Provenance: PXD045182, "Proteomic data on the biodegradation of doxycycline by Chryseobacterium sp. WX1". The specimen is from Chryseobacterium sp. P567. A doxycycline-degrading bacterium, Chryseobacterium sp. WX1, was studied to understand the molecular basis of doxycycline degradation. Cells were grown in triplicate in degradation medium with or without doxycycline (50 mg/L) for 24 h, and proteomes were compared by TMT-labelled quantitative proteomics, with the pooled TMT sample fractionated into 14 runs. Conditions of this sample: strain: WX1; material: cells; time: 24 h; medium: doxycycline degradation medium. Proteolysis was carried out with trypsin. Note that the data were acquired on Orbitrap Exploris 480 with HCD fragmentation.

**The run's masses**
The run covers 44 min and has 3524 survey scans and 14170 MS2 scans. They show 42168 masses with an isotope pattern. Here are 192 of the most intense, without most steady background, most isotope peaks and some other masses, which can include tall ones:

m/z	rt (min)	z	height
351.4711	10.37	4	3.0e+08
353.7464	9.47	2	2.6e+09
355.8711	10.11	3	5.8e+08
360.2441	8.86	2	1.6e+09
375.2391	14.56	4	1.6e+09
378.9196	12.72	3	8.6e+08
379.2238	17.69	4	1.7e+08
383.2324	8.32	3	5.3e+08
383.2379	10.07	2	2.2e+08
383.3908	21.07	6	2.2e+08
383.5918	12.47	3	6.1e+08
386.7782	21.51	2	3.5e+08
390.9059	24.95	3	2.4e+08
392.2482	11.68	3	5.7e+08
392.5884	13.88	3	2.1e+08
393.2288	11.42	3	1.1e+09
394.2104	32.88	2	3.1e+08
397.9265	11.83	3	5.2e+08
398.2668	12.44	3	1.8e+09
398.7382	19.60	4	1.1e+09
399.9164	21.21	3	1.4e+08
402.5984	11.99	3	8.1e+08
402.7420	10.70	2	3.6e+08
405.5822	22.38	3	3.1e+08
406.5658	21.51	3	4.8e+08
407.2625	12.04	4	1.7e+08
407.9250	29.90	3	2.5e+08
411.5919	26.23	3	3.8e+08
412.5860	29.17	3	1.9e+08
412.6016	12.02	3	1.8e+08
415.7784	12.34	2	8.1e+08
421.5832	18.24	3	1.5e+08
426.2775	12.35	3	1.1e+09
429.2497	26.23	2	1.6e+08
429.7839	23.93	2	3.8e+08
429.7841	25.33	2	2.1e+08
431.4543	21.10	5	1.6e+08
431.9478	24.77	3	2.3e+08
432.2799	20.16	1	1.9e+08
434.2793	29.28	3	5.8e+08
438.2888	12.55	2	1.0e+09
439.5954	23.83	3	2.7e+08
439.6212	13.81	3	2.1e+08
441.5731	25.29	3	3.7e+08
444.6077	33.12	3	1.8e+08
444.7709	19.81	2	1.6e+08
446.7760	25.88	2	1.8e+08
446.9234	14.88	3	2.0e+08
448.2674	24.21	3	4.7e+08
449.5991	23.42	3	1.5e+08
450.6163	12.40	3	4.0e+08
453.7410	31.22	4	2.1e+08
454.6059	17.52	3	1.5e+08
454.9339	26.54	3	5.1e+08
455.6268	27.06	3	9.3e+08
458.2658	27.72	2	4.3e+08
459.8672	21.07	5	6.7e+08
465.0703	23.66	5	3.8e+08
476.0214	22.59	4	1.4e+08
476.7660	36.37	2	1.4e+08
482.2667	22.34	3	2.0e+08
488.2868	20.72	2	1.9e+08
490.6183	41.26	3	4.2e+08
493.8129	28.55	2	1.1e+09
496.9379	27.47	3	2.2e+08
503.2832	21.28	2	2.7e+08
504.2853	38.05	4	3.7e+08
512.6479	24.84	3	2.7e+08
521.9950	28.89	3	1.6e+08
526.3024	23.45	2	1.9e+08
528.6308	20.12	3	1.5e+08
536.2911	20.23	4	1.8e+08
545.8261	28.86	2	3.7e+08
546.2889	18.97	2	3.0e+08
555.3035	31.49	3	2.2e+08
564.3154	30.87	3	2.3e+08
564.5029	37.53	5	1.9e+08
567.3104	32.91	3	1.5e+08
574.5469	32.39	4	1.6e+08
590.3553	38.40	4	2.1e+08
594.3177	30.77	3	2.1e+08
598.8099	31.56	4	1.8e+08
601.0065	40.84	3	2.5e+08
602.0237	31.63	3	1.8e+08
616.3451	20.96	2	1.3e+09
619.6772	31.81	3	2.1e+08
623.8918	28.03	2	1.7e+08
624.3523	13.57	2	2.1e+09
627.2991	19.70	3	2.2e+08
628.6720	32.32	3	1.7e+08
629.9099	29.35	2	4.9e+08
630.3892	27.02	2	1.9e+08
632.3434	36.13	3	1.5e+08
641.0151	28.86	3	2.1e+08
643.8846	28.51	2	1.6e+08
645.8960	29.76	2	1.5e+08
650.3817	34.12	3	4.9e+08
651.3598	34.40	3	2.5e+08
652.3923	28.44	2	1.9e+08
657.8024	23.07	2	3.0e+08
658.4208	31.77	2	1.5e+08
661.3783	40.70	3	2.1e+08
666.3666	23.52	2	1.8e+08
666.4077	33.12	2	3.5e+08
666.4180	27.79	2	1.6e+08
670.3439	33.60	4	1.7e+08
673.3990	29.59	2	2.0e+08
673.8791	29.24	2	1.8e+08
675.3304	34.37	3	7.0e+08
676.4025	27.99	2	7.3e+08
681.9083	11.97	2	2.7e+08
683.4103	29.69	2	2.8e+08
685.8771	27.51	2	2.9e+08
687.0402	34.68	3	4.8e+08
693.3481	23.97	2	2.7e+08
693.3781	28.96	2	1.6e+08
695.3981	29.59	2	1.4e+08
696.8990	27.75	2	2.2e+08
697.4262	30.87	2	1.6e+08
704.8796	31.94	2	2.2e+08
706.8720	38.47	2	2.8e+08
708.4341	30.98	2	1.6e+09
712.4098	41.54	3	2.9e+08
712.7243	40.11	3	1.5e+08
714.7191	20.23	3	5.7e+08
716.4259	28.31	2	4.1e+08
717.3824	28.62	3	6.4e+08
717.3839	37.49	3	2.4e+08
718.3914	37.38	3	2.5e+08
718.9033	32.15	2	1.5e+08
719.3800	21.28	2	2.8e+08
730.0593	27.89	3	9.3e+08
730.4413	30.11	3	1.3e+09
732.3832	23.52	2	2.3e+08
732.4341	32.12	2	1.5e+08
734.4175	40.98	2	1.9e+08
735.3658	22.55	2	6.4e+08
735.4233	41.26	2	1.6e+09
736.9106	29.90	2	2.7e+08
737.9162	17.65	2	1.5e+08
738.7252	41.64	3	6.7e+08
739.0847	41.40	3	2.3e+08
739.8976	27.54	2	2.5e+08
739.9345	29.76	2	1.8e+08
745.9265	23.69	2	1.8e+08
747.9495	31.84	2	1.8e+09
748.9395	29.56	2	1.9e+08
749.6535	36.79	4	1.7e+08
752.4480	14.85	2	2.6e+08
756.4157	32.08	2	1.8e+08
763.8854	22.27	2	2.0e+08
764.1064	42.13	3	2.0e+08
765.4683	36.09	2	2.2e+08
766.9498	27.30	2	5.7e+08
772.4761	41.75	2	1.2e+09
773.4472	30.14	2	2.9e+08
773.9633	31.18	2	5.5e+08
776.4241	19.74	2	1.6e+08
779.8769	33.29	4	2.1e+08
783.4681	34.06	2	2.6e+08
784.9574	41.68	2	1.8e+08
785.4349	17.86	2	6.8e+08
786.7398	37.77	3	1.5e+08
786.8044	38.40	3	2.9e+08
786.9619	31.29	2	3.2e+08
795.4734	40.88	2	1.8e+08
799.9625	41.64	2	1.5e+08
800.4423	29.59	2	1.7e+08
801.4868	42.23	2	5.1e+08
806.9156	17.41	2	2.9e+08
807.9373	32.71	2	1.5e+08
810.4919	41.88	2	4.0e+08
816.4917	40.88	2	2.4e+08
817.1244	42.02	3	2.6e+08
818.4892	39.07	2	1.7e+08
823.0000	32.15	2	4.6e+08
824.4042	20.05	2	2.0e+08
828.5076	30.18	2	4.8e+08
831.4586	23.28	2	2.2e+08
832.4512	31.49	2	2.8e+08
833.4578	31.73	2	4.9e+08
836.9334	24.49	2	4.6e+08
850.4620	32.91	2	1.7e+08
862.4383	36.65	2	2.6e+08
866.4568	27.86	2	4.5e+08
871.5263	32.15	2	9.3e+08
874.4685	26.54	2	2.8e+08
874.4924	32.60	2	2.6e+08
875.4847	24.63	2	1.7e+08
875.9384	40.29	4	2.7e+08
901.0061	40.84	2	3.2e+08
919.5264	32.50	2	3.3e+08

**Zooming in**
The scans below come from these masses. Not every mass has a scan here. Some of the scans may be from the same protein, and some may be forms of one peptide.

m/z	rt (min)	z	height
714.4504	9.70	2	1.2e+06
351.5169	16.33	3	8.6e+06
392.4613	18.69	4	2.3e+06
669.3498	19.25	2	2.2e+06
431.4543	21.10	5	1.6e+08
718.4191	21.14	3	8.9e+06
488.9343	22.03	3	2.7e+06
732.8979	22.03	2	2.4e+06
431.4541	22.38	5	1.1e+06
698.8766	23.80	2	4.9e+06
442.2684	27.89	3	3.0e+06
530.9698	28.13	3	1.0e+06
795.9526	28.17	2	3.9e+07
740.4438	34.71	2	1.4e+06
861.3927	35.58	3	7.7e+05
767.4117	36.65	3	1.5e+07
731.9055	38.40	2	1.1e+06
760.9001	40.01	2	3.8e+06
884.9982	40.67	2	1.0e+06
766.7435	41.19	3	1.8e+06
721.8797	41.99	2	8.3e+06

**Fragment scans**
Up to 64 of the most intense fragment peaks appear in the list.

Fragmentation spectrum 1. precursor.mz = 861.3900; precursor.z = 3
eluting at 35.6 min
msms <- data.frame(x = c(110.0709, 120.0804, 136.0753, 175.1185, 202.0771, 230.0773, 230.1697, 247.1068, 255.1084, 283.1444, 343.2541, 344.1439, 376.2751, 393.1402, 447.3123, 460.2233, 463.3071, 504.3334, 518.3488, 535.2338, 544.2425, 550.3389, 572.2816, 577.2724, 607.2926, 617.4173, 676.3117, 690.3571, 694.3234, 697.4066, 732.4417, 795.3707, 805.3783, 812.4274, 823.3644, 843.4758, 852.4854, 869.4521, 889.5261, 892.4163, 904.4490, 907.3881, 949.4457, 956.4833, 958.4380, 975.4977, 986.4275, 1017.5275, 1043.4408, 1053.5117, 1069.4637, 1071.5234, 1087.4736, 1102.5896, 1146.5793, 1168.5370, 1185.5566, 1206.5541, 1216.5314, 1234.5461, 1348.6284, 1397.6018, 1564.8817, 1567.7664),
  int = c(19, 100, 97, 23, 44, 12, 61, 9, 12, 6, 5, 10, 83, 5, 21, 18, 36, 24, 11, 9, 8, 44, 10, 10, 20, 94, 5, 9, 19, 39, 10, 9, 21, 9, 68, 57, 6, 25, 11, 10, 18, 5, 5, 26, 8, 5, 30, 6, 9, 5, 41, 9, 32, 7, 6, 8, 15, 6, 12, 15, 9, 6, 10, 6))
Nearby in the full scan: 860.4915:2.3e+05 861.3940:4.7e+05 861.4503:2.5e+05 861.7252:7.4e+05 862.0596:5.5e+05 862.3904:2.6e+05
Fragment assignments: 120.08 -> imm(F), 136.08 -> imm(Y), 230.08 -> internal NN(+0.98), 230.17 -> whole tag, 376.28 -> y1, 393.14 -> internal YNN(+0.98), 460.22 -> b2, 463.31 -> y2, 550.34 -> y3, 607.29 -> b3, 676.31 -> b4-18, 694.32 -> b4, 697.41 -> y4, 795.37 -> a5, 812.43 -> y5, 823.36 -> b5, 869.45 -> y6, 956.48 -> y7, 958.44 -> a6, 986.43 -> b6, 1053.51 -> y8-18, 1069.46 -> b7-18, 1071.52 -> y8, 1087.47 -> b7, 1168.54 -> y9-17, 1185.56 -> y9, 1206.55 -> a8, 1216.53 -> b8-18, 1234.55 -> b8, 1348.63 -> y10, 1397.60 -> b9
Best candidate: (+229.16)-DDFSEYTFYNN(+0.98)SGN(+0.98)FSSK(+229.16)
Conf.: likely
Next best: (+229.16)-DDFSEYTFYN(+0.98)NSGN(+0.98)FSSK(+229.16) (long shot)
Protein: LPS export ABC transporter periplasmic protein LptC (AOB46_03070, A0A0N0IYC0, Chryseobacterium indologenes)

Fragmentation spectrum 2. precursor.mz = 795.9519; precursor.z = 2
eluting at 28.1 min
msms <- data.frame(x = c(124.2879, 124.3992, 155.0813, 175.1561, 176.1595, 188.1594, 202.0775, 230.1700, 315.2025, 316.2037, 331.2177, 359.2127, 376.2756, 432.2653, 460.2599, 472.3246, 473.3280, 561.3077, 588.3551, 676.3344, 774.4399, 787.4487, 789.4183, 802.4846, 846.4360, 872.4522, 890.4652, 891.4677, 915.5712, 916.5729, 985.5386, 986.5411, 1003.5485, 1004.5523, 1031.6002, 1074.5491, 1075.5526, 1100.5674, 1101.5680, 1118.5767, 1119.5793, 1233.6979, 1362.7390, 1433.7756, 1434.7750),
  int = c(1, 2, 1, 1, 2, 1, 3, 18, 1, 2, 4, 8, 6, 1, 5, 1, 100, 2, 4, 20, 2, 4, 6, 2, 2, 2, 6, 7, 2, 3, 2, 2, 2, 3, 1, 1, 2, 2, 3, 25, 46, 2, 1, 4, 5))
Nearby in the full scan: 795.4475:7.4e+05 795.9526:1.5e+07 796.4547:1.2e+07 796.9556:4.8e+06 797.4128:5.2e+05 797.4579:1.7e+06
Fragment assignments: 230.17 -> whole tag, 331.22 -> a1, 359.21 -> b1, 376.28 -> y1, 432.27 -> a2, 460.26 -> b2, 473.33 -> y2, 561.31 -> b3, 588.36 -> y3, 676.33 -> b4, 789.42 -> b5, 802.48 -> y5, 872.45 -> b6-18, 890.47 -> b6, 891.47 -> b6+i, 915.57 -> y6, 985.54 -> b7-18, 986.54 -> b7-18+i, 1003.55 -> b7, 1100.57 -> b8-18, 1118.58 -> b8
Best candidate: (+229.16)-ETTDLTIDPK(+229.16)
Conf.: near certain
Next best: none close
Protein: Glutamine cyclotransferase (EU348_03015, A0A411DII5, Chryseobacterium indologenes)

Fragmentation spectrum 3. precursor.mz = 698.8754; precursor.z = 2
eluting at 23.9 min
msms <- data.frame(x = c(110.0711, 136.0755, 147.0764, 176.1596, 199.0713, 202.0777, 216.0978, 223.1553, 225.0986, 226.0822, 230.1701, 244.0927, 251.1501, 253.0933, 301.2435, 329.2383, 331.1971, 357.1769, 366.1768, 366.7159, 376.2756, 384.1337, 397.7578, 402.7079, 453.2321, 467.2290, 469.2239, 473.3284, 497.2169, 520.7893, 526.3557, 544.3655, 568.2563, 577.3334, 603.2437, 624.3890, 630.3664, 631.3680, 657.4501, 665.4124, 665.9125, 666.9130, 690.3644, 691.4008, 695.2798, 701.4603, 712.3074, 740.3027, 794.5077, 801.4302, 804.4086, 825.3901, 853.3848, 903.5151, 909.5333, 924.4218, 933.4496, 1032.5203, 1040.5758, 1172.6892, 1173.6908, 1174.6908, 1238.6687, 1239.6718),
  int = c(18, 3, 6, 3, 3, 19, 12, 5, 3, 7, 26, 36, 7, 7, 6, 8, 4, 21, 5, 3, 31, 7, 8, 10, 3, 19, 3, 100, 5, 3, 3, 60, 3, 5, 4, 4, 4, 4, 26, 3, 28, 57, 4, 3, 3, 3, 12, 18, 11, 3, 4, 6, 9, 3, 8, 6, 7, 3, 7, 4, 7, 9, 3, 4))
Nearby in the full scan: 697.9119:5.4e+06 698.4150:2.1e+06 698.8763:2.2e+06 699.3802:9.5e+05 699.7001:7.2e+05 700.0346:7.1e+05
Fragment assignments: 110.07 -> imm(H), 216.10 -> a2, 223.16 -> internal HL-28, 225.10 -> internal DH-28, 226.08 -> b2-18, 230.17 -> whole tag, 244.09 -> b2, 251.15 -> internal HL, 253.09 -> internal DH, 357.18 -> b3, 366.18 -> internal DHL, 376.28 -> y1, 384.13 -> internal MDH, 397.76 -> y5^2, 473.33 -> y2, 497.22 -> internal IMDH, 520.79 -> y7^2, 526.36 -> y3-18, 544.37 -> y3, 577.33 -> y8^2, 603.24 -> b5, 657.45 -> y4, 690.36 -> precursor-17^2, 712.31 -> a6, 740.30 -> b6, 794.51 -> y5, 825.39 -> a7, 853.38 -> b7, 909.53 -> y6, 924.42 -> b8, 1040.58 -> y7
Best candidate: NEIMDHLAPK(+229.16)
Conf.: near certain
Next best: none close
Protein: Glutamate-1-semialdehyde 2,1-aminomutase (hemL, A0AAD1DVB4, Chryseobacterium indologenes)

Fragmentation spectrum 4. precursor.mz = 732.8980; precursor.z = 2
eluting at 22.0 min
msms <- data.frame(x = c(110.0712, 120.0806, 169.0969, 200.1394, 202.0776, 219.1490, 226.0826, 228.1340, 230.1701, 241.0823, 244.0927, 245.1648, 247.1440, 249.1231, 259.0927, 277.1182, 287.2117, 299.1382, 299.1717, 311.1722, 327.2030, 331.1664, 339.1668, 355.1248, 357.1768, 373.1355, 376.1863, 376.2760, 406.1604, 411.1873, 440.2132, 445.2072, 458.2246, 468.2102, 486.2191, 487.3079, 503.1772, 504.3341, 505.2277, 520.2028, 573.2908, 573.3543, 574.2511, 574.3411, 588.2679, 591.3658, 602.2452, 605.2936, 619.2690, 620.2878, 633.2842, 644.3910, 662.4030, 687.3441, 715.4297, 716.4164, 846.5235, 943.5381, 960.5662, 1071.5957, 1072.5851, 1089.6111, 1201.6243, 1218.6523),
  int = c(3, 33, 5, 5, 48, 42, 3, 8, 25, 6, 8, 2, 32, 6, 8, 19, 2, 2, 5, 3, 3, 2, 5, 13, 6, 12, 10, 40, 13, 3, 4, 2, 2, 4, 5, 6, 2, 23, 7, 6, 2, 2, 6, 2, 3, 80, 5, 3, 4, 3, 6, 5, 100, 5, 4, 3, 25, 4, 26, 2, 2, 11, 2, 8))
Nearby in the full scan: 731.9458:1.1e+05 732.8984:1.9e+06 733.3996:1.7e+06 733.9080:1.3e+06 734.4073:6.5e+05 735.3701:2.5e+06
Fragment assignments: 120.08 -> imm(F), 200.14 -> internal NL-28, 219.15 -> a2, 226.08 -> internal EN-18, 228.13 -> internal NL, 230.17 -> whole tag, 241.08 -> internal EE-18, 244.09 -> internal EN, 247.14 -> b2, 249.12 -> internal FE-28, 259.09 -> internal EE, 277.12 -> internal FE, 299.17 -> internal NLA, 339.17 -> internal ENL-18, 355.12 -> internal EEN-18, 357.18 -> internal ENL, 373.14 -> internal EEN, 376.19 -> b3, 376.28 -> y1, 406.16 -> internal FEE, 486.22 -> internal EENL, 487.31 -> y2-17, 504.33 -> y2, 505.23 -> b4, 520.20 -> internal FEEN, 573.35 -> y3-18, 574.34 -> y3-17, 591.37 -> y3, 602.25 -> b5-17, 619.27 -> b5, 644.39 -> y4-18, 662.40 -> y4, 715.43 -> y5-18, 716.42 -> y5-17, 846.52 -> y6, 943.54 -> y7-17, 960.57 -> y7, 1071.60 -> y8-18, 1072.59 -> y8-17, 1089.61 -> y8, 1201.62 -> y9-17, 1218.65 -> y9
Best candidate: VFEENLAASQK(+229.16)
Conf.: near certain
Next best: none close
Protein: TolC family protein (EU348_03480, A0A411DJ35, Chryseobacterium indologenes)

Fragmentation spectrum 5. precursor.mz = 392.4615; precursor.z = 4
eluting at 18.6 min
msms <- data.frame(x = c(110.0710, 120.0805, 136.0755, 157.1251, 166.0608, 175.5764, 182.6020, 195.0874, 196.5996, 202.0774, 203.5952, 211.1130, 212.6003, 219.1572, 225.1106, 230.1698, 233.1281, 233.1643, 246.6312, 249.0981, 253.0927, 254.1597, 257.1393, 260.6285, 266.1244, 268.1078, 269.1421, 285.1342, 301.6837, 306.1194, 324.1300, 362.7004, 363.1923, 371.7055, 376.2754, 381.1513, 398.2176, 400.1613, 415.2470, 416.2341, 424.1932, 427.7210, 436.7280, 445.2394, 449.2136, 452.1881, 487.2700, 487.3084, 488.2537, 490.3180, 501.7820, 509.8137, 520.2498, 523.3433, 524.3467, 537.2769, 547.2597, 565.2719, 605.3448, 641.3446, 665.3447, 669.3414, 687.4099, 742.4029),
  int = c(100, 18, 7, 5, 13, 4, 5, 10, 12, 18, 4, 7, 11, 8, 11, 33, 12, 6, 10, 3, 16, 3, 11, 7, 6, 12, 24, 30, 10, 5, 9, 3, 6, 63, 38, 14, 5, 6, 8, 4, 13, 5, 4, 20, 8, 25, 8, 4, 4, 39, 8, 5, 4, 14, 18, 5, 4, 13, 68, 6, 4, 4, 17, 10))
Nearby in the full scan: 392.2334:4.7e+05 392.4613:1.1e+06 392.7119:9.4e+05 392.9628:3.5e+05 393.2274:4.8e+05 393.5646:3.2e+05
Fragment assignments: 110.07 -> imm(H), 120.08 -> imm(F), 195.09 -> internal HG, 230.17 -> whole tag, 253.09 -> internal HD, 257.14 -> internal FH-28, 266.12 -> internal HGA, 285.13 -> internal FH, 306.12 -> b3-18, 324.13 -> b3, 362.70 -> y4-18^2, 363.19 -> y4-17^2, 371.71 -> y4^2, 376.28 -> y1, 381.15 -> b4, 398.22 -> internal LFH, 400.16 -> internal FHD, 424.19 -> a5, 436.73 -> y5-17^2, 445.24 -> y5^2, 452.19 -> b5, 490.32 -> y2, 501.78 -> y6^2, 537.28 -> a6, 547.26 -> b6-18, 565.27 -> b6, 605.34 -> y3, 742.40 -> y4
Best candidate: GEHGALLFHDNK(+229.16)
Conf.: near certain
Next best: none close
Protein: Sugar kinase (EU348_16525, A0A411DQR2, Chryseobacterium indologenes)

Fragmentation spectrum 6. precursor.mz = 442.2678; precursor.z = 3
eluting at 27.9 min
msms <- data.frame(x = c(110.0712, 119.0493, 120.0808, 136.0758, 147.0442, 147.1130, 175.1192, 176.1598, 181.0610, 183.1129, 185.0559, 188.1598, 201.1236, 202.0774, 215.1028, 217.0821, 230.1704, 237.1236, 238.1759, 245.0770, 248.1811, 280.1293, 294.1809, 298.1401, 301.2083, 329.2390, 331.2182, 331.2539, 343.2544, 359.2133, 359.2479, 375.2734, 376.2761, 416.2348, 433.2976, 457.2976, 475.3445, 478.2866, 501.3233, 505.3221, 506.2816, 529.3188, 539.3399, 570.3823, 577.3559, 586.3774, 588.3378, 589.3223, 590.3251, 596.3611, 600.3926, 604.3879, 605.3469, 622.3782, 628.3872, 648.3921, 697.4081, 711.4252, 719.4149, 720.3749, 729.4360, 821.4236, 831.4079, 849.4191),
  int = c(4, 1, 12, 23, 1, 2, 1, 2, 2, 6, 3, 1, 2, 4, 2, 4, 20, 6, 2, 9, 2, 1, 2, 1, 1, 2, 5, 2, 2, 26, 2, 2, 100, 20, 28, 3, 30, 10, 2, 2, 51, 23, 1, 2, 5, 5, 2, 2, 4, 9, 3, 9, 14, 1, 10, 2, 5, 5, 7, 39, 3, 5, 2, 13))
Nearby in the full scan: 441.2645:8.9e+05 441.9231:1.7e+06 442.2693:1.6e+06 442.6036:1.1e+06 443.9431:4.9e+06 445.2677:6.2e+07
Fragment assignments: 136.08 -> imm(Y), 183.11 -> internal VT-18, 201.12 -> internal VT, 230.17 -> whole tag, 301.21 -> b1, 359.25 -> y1-17, 376.28 -> y1, 416.23 -> b2, 433.30 -> y2, 501.32 -> a3, 529.32 -> b3, 596.36 -> y3, 600.39 -> a4, 628.39 -> b4, 697.41 -> y4, 711.43 -> b5-18, 729.44 -> b5
Best candidate: (+229.16)-ADLVTYGK(+229.16)
Conf.: near certain
Next best: none close
Protein: Glutamate-1-semialdehyde 2,1-aminomutase (hemL, A0AAD1DVB4, Chryseobacterium indologenes)

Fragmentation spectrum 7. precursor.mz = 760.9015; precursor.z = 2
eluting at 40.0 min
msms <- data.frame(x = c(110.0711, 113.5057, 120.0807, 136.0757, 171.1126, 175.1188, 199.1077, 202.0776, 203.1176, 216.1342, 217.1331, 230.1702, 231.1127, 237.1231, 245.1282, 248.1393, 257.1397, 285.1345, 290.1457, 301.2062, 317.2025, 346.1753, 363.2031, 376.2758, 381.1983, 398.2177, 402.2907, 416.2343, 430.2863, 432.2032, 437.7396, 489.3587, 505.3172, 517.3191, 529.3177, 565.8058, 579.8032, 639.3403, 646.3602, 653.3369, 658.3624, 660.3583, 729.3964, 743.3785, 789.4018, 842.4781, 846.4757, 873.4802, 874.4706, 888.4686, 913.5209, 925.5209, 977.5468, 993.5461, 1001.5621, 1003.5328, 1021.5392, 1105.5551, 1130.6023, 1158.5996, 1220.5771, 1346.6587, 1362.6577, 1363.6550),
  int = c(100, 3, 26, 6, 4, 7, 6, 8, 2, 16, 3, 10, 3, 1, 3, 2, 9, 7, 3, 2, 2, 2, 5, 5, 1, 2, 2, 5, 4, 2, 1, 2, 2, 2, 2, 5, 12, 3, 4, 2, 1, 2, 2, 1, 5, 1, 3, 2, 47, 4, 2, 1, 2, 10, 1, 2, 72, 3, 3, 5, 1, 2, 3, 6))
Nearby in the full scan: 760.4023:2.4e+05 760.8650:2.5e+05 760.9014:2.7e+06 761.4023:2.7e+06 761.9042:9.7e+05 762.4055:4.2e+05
Fragment assignments: 175.12 -> y1, 230.17 -> whole tag, 290.15 -> y2, 301.21 -> b1, 416.23 -> b2, 529.32 -> b3, 660.36 -> b4, 789.40 -> b5, 888.47 -> b6, 1001.56 -> b7, 1105.56 -> y9, 1220.58 -> y10, 1346.66 -> b10
Best candidate: (+229.16)-ADLMEVITEDR
Conf.: very likely
Next best: none close
Protein: DUF4349 domain-containing protein (EU348_09305, A0A411DM02, Chryseobacterium indologenes)

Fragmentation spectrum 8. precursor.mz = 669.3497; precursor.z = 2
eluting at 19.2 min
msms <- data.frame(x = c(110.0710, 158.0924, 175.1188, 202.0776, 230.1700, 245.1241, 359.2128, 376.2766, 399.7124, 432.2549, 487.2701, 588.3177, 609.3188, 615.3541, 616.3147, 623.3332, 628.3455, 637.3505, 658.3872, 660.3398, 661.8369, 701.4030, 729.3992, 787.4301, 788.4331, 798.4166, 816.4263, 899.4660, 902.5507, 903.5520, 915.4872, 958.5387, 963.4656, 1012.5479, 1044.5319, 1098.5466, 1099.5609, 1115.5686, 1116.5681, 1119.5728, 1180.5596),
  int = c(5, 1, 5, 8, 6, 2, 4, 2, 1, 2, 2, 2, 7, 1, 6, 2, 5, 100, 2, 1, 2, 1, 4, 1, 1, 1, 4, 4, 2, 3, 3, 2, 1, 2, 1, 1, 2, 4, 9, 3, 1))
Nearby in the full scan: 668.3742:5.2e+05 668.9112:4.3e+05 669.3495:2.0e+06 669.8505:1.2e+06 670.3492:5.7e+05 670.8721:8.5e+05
Fragment assignments: 158.09 -> y1-17, 175.12 -> y1, 230.17 -> whole tag, 245.12 -> y2-17, 359.21 -> b1, 487.27 -> b2, 588.32 -> a3, 616.31 -> b3, 637.35 -> precursor-64^2, 658.39 -> y6-64, 660.34 -> precursor-18^2, 701.40 -> a4, 729.40 -> b4, 787.43 -> y7-64, 788.43 -> a5, 798.42 -> b5-18, 816.43 -> b5, 899.47 -> b6-64, 915.49 -> y8-64, 963.47 -> b6, 1012.55 -> b7-64
Best candidate: (+229.16)-EQEISM(+15.99)ISR
Conf.: very likely
Next best: none close
Protein: Replicative DNA helicase (dnaB, A0AAD1DWI1, Chryseobacterium indologenes)

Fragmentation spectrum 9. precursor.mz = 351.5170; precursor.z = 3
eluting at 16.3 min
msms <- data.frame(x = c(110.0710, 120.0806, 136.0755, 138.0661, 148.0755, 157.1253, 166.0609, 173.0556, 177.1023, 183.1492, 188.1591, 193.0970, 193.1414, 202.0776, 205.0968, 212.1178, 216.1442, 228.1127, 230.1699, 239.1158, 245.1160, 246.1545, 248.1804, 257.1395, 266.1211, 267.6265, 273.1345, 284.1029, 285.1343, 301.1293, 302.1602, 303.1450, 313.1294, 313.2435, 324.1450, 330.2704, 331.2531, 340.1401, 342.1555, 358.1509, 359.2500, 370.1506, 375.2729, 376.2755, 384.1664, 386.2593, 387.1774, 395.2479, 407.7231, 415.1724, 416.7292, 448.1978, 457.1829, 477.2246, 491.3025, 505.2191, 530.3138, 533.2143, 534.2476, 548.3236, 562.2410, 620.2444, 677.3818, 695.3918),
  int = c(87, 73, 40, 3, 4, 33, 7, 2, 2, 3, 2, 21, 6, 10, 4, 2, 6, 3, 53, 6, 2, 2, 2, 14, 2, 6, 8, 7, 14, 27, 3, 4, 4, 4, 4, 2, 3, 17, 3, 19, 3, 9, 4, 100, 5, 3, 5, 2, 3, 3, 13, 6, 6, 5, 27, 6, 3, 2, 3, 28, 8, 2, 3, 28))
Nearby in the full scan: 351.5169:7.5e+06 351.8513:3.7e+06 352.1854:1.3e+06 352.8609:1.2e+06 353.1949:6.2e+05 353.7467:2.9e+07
Fragment assignments: 110.07 -> imm(H), 120.08 -> imm(F), 136.08 -> imm(Y), 173.06 -> internal GD, 177.10 -> internal FG-28, 193.10 -> a2, 205.10 -> internal FG, 230.17 -> whole tag, 246.15 -> y2^2, 257.14 -> internal HF-28, 273.13 -> internal YH-28, 285.13 -> internal HF, 301.13 -> internal YH, 340.14 -> b3-18, 342.16 -> internal HFG, 358.15 -> b3, 359.25 -> y1-17, 376.28 -> y1, 407.72 -> y5-18^2, 416.73 -> y5^2, 448.20 -> internal YHF, 457.18 -> internal HFGD, 477.22 -> a4, 491.30 -> y2, 505.22 -> b4, 530.31 -> y3-18, 534.25 -> a5, 548.32 -> y3, 562.24 -> b5, 677.38 -> y4-18, 695.39 -> y4
Best candidate: GYHFGDK(+229.16)
Conf.: near certain
Next best: none close
Protein: Glutamine cyclotransferase (EU348_03015, A0A411DII5, Chryseobacterium indologenes)

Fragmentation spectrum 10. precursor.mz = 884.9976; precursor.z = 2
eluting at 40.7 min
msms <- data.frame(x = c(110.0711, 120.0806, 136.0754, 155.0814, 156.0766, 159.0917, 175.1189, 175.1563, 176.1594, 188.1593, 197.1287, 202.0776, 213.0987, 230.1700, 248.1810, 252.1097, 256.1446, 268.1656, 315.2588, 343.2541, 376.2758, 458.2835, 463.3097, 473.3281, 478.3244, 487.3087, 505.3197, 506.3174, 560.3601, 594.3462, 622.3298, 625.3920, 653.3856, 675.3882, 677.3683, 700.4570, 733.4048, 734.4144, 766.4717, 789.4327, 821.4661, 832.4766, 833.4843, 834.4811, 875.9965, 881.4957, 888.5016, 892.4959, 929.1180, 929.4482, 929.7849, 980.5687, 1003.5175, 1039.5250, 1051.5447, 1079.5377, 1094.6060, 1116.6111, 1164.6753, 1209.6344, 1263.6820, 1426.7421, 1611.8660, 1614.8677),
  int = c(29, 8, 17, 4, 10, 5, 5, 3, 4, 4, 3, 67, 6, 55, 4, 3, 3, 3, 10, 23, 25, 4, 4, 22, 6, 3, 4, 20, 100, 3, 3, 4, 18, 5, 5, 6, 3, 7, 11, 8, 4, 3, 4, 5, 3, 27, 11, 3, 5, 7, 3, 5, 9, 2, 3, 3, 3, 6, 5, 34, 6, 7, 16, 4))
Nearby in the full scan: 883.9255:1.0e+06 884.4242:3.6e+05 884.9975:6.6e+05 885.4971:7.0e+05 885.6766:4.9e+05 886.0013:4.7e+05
Fragment assignments: 120.08 -> imm(F), 136.08 -> imm(Y), 230.17 -> whole tag, 315.26 -> a1, 343.25 -> b1, 376.28 -> y1, 463.31 -> y2, 478.32 -> a2, 506.32 -> b2, 560.36 -> y3, 625.39 -> a3, 653.39 -> b3, 675.39 -> y4, 766.47 -> b4, 789.43 -> y5, 876.00 -> precursor-18^2, 881.50 -> b5, 888.50 -> y6, 980.57 -> b6, 1003.52 -> y7, 1094.61 -> b7, 1116.61 -> y8, 1209.63 -> b8, 1263.68 -> y9, 1426.74 -> y10
Best candidate: (+229.16)-LYFLDVNN(+0.98)PSK(+229.16)
Conf.: near certain
Next best: none close
Protein: a variant or close relative of Glutamine cyclotransferase (EU348_03015, A0A411DII5, Chryseobacterium indologenes)

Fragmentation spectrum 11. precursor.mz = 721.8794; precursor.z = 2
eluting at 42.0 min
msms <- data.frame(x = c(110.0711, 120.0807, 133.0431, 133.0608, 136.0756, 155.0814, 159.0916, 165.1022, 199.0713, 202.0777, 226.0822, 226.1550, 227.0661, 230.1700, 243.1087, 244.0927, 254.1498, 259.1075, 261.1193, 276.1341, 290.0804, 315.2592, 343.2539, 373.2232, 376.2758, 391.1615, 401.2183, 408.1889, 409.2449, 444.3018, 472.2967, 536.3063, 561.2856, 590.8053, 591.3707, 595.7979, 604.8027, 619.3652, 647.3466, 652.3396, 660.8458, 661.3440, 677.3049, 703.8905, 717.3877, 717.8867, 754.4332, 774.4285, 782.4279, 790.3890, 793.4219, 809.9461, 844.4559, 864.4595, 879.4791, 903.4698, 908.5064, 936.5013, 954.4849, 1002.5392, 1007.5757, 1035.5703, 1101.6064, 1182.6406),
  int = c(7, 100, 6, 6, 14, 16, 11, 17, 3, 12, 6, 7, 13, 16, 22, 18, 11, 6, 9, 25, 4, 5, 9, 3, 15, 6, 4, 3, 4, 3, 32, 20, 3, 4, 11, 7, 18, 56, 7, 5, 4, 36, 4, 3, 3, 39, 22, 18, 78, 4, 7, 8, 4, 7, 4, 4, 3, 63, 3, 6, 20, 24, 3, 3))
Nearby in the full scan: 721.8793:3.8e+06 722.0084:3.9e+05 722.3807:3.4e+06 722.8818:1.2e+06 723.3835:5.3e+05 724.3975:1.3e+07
Fragment assignments: 120.08 -> imm(F), 133.06 -> y1, 136.08 -> imm(Y), 155.08 -> internal PG, 230.17 -> whole tag, 243.11 -> y2-18, 244.09 -> y2-17, 254.15 -> internal PGV, 261.12 -> y2, 276.13 -> internal FQ, 315.26 -> a1, 343.25 -> b1, 391.16 -> y3-17, 401.22 -> internal PGVF, 408.19 -> y3, 444.30 -> a2, 472.30 -> b2, 591.37 -> a3, 619.37 -> b3, 754.43 -> a4, 782.43 -> b4, 879.48 -> b5, 908.51 -> a6, 936.50 -> b6, 1007.58 -> a7, 1035.57 -> b7, 1182.64 -> b8
Best candidate: (+229.16)-LEFYPGVFQN
Conf.: near certain
Next best: none close
Protein: Histidine biosynthesis bifunctional protein HisB (hisB, A0A411DTS9, Chryseobacterium indologenes)

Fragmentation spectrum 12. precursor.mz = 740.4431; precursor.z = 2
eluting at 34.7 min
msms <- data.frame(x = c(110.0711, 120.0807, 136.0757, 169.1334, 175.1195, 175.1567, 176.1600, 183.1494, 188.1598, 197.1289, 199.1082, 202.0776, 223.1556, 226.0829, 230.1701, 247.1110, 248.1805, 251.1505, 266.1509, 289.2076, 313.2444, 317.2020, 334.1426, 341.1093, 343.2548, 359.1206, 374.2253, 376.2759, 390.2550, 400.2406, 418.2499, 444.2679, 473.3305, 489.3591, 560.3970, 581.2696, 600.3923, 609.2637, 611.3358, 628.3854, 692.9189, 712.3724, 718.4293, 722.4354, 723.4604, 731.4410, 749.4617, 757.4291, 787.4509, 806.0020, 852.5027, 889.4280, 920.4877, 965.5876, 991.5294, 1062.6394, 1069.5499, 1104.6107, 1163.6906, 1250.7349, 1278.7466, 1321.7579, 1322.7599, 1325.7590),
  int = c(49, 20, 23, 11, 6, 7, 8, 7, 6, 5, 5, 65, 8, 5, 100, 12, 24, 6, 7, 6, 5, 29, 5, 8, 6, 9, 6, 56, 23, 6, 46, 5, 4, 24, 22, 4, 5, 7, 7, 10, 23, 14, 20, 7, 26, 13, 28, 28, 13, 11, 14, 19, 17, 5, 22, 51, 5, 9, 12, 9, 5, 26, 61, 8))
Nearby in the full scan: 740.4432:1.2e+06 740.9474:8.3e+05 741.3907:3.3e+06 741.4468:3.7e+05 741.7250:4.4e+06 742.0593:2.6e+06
Fragment assignments: 136.08 -> imm(Y), 230.17 -> whole tag, 289.21 -> a1, 317.20 -> b1, 376.28 -> y1, 390.26 -> a2, 400.24 -> b2-18, 418.25 -> b2, 489.36 -> y2, 560.40 -> y3, 600.39 -> a4, 628.39 -> b4, 723.46 -> y4, 731.44 -> precursor-18^2, 757.43 -> b5, 852.50 -> y5, 920.49 -> b6, 965.59 -> y6, 991.53 -> b7, 1062.64 -> y7, 1104.61 -> b8, 1163.69 -> y8
Best candidate: (+229.16)-STPLEYALK(+229.16)
Conf.: near certain
Next best: none close
Protein: Peptidase S41 (EU348_10210, A0A411DMF3, Chryseobacterium indologenes)

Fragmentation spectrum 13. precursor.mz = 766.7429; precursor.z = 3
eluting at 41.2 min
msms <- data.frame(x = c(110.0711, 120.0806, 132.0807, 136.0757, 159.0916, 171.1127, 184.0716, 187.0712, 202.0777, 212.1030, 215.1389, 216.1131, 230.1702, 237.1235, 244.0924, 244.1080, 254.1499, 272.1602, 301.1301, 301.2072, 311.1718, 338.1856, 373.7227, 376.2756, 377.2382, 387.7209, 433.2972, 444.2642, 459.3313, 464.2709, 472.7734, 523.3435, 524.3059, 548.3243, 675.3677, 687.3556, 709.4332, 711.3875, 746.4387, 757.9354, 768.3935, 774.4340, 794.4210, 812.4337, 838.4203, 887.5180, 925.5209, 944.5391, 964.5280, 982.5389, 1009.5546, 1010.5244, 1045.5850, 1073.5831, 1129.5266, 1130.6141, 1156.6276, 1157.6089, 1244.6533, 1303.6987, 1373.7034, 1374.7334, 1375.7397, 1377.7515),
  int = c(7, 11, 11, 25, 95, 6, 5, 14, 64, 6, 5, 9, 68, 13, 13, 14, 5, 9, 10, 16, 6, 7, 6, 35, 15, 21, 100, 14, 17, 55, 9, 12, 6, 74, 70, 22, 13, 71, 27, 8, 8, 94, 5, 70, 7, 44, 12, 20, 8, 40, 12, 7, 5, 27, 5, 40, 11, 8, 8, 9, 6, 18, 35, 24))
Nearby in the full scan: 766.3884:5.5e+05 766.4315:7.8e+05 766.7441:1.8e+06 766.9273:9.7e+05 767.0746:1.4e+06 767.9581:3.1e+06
Fragment assignments: 136.08 -> imm(Y), 159.09 -> imm(W), 171.11 -> internal LG, 187.07 -> internal GE, 212.10 -> internal PN, 215.14 -> internal LT, 216.11 -> internal GW-28, 230.17 -> whole tag, 244.09 -> internal GEG, 244.11 -> internal GW, 254.15 -> internal GLT-18, 272.16 -> internal GLT, 301.13 -> internal GWG, 301.21 -> b1, 311.17 -> internal PNV, 376.28 -> y1, 433.30 -> y2, 464.27 -> b2, 548.32 -> y3, 675.37 -> b4, 711.39 -> y4, 746.44 -> a5, 774.43 -> b5, 794.42 -> y5-18, 812.43 -> y5, 887.52 -> b6, 925.52 -> y6, 944.54 -> b7, 964.53 -> y7-18, 982.54 -> y7, 1045.59 -> a8, 1073.58 -> b8, 1130.61 -> b9, 1373.70 -> b11
Best candidate: (+229.16)-AYPNVLGEGWGLTYDGK(+229.16)
Conf.: near certain
Next best: none close
Protein: Glutamine cyclotransferase (EU348_03015, A0A411DII5, Chryseobacterium indologenes)

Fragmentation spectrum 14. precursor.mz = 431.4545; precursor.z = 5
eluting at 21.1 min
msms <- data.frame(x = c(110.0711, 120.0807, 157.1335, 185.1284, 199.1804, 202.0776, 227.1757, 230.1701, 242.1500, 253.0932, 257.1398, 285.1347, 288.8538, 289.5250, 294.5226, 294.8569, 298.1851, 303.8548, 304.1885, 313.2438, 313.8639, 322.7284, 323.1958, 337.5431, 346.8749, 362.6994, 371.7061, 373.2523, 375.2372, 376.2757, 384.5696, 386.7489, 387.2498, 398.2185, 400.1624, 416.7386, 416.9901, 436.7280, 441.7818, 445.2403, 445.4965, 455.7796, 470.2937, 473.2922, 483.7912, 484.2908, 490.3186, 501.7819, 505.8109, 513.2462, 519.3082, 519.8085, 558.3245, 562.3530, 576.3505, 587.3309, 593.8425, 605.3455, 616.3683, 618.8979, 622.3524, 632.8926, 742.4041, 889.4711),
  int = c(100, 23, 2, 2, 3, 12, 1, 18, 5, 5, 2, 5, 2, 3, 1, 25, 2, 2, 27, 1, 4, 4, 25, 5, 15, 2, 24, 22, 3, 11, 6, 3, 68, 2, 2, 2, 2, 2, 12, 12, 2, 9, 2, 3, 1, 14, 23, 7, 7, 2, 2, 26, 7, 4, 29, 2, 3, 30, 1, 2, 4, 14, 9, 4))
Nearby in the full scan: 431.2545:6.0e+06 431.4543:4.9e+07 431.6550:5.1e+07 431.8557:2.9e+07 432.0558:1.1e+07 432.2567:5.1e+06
Against scan 5, this peptide measures about 586.42 Da heavier. Recurring here: scan 5's y1, y2, y3, y4, y4^2, y5^2 and y6^2.
Fragment assignments: 110.07 -> imm(H), 120.08 -> imm(F), 157.13 -> internal AL-28, 185.13 -> internal AL, 199.18 -> internal LL-28, 227.18 -> internal LL, 230.17 -> whole tag, 242.15 -> internal GAL, 253.09 -> internal HD, 257.14 -> internal FH-28, 285.13 -> internal FH, 304.19 -> b4^3, 322.73 -> b2^2, 323.20 -> b5^3, 346.87 -> b6^3, 362.70 -> y4-18^2, 371.71 -> y4^2, 376.28 -> y1, 384.57 -> b7^3, 387.25 -> b3^2, 398.22 -> internal LFH, 400.16 -> internal FHD, 436.73 -> y5-17^2, 445.24 -> y5^2, 455.78 -> b4^2, 473.29 -> y2-17, 484.29 -> b5^2, 490.32 -> y2, 501.78 -> y6^2, 513.25 -> internal LFHD, 519.81 -> b6^2, 558.32 -> y7^2, 576.35 -> b7^2, 587.33 -> y3-18, 593.84 -> y8^2, 605.35 -> y3, 622.35 -> y9^2, 632.89 -> b8^2, 742.40 -> y4, 889.47 -> y5
Best candidate: (+229.16)-K(+229.16)GEHGALLFHDNK(+229.16)
Conf.: near certain
Next best: none close
Protein: Sugar kinase (EU348_16525, A0A411DQR2, Chryseobacterium indologenes)

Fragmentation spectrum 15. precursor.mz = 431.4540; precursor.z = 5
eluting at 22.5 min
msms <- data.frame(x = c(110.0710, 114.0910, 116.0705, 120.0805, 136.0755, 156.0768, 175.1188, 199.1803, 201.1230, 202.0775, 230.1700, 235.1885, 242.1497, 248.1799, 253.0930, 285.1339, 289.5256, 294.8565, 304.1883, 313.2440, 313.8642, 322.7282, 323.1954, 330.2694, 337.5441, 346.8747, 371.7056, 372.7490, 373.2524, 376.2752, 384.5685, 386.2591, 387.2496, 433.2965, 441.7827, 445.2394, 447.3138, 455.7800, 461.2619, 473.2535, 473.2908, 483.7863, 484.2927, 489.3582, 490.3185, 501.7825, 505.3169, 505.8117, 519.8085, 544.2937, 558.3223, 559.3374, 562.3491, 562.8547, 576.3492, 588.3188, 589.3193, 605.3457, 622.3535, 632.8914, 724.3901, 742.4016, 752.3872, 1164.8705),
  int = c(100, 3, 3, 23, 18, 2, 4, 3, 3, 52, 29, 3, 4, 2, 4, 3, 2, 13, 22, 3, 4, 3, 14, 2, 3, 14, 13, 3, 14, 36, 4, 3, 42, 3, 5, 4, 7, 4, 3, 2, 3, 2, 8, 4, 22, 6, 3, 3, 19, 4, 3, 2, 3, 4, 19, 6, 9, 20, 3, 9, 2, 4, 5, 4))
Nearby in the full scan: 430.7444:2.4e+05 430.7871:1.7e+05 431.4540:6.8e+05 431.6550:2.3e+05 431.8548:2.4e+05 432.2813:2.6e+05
Same precursor as scan 14. Recurring here: that scan's y2, y3, y4, y4^2, y5^2, y6^2, y7^2 and y9^2.
Fragment assignments: 110.07 -> imm(H), 120.08 -> imm(F), 230.17 -> whole tag, 242.15 -> internal GAL, 253.09 -> internal HD, 285.13 -> internal FH, 304.19 -> b4^3, 322.73 -> b2^2, 323.20 -> b5^3, 346.87 -> b6^3, 371.71 -> y4^2, 376.28 -> y1, 384.57 -> b7^3, 387.25 -> b3^2, 445.24 -> y5^2, 455.78 -> b4^2, 473.29 -> y2-17, 484.29 -> b5^2, 490.32 -> y2, 501.78 -> y6^2, 519.81 -> b6^2, 558.32 -> y7^2, 576.35 -> b7^2, 588.32 -> y3-17, 605.35 -> y3, 622.35 -> y9^2, 632.89 -> b8^2, 724.39 -> y4-18, 742.40 -> y4
Best candidate: (+229.16)-K(+229.16)GEHGALLFHDNK(+229.16)
Conf.: near certain
Next best: none close
Protein: Sugar kinase (EU348_16525, A0A411DQR2, Chryseobacterium indologenes)

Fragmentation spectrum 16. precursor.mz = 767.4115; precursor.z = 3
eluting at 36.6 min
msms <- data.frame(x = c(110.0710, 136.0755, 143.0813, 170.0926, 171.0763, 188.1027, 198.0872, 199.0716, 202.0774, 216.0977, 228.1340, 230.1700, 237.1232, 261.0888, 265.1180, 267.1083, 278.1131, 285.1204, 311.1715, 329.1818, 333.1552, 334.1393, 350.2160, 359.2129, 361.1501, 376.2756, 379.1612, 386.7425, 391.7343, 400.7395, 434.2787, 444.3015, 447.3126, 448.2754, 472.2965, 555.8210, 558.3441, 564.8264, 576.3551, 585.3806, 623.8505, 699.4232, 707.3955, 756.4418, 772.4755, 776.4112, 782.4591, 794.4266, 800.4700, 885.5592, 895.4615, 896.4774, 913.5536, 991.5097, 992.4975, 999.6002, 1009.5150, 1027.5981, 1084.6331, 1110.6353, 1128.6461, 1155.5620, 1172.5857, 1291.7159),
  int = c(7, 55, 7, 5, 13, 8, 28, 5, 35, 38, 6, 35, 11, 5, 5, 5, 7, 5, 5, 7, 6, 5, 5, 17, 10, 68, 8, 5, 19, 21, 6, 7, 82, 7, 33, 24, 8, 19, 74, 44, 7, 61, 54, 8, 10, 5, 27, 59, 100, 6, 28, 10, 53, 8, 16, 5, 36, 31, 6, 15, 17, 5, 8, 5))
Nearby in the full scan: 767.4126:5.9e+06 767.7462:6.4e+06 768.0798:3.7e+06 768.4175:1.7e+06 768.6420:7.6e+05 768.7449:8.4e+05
Fragment assignments: 136.08 -> imm(Y), 188.10 -> internal NT-28, 198.09 -> internal NT-18, 216.10 -> internal NT, 228.13 -> internal LN, 230.17 -> whole tag, 237.12 -> internal TY-28, 261.09 -> internal ME, 265.12 -> internal TY, 278.11 -> internal YN, 311.17 -> internal LNT-18, 329.18 -> internal LNT, 359.21 -> b1, 361.15 -> internal NTY-18, 376.28 -> y1, 379.16 -> internal NTY, 444.30 -> a2, 447.31 -> y2, 472.30 -> b2, 558.34 -> y3-18, 576.36 -> y3, 585.38 -> b3, 699.42 -> b4, 707.40 -> y4, 772.48 -> a5, 776.41 -> y5-18, 782.46 -> b5-18, 794.43 -> y5, 800.47 -> b5, 885.56 -> a6, 913.55 -> b6, 991.51 -> y7-18, 992.50 -> y7-17, 999.60 -> a7, 1009.52 -> y7, 1027.60 -> b7, 1110.64 -> b8-18, 1128.65 -> b8, 1155.56 -> y8-17, 1172.59 -> y8, 1291.72 -> b9
Best candidate: (+229.16)-EILNTLNTYNTSMEAK(+229.16)
Conf.: near certain
Next best: none close
Protein: Glutamine cyclotransferase (EU348_03015, A0A411DII5, Chryseobacterium indologenes)

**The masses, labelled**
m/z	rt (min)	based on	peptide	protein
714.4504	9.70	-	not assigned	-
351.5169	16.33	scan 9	GYHFGDK(+229.16)	Glutamine cyclotransferase (A0A411DII5)
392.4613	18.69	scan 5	GEHGALLFHDNK(+229.16)	Sugar kinase (A0A411DQR2)
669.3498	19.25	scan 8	(+229.16)-EQEISM(+15.99)ISR	dnaB
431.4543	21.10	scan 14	(+229.16)-K(+229.16)GEHGALLFHDNK(+229.16)	Sugar kinase (A0A411DQR2)
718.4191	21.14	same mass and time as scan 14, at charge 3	(+229.16)-K(+229.16)GEHGALLFHDNK(+229.16)	Sugar kinase (A0A411DQR2)
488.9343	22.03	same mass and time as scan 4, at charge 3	VFEENLAASQK(+229.16)	TolC family protein (A0A411DJ35)
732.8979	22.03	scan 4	VFEENLAASQK(+229.16)	TolC family protein (A0A411DJ35)
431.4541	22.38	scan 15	(+229.16)-K(+229.16)GEHGALLFHDNK(+229.16)	Sugar kinase (A0A411DQR2)
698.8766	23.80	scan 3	NEIMDHLAPK(+229.16)	hemL
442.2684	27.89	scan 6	(+229.16)-ADLVTYGK(+229.16)	hemL
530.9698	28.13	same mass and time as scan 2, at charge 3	(+229.16)-ETTDLTIDPK(+229.16)	Glutamine cyclotransferase (A0A411DII5)
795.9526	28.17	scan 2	(+229.16)-ETTDLTIDPK(+229.16)	Glutamine cyclotransferase (A0A411DII5)
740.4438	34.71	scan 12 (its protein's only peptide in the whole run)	(+229.16)-STPLEYALK(+229.16)	Peptidase S41 (A0A411DMF3) (rests on one peptide)
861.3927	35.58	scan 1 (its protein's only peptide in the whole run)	(+229.16)-DDFSEYTFYNN(+0.98)SGN(+0.98)FSSK(+229.16) (site uncertain)	LPS export ABC transporter periplasmic protein LptC (A0A0N0IYC0) (rests on one peptide)
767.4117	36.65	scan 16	(+229.16)-EILNTLNTYNTSMEAK(+229.16)	Glutamine cyclotransferase (A0A411DII5)
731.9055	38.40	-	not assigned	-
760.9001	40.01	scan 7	(+229.16)-ADLMEVITEDR	DUF4349 domain-containing protein (A0A411DM02)
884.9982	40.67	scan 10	(+229.16)-LYFLDVNN(+0.98)PSK(+229.16)	a variant or close relative of Glutamine cyclotransferase (A0A411DII5)
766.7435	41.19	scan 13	(+229.16)-AYPNVLGEGWGLTYDGK(+229.16)	Glutamine cyclotransferase (A0A411DII5)
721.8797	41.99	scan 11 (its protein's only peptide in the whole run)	(+229.16)-LEFYPGVFQN	hisB (rests on one peptide)

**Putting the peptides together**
- Scans 2, 9, 10, 13 and 16: 5 peptides of Glutamine cyclotransferase (EU348_03015, A0A411DII5, Chryseobacterium indologenes) or of its close relatives.
- Scans 3 and 6: 2 peptides of Glutamate-1-semialdehyde 2,1-aminomutase (hemL, A0AAD1DVB4, Chryseobacterium indologenes). These scans cover residues 260-267 and 282-291 of its 429 residues.
- Scans 5, 14 and 15: 2 peptides of Sugar kinase (EU348_16525, A0A411DQR2, Chryseobacterium indologenes). These scans cover residues 205-217 of its 307 residues.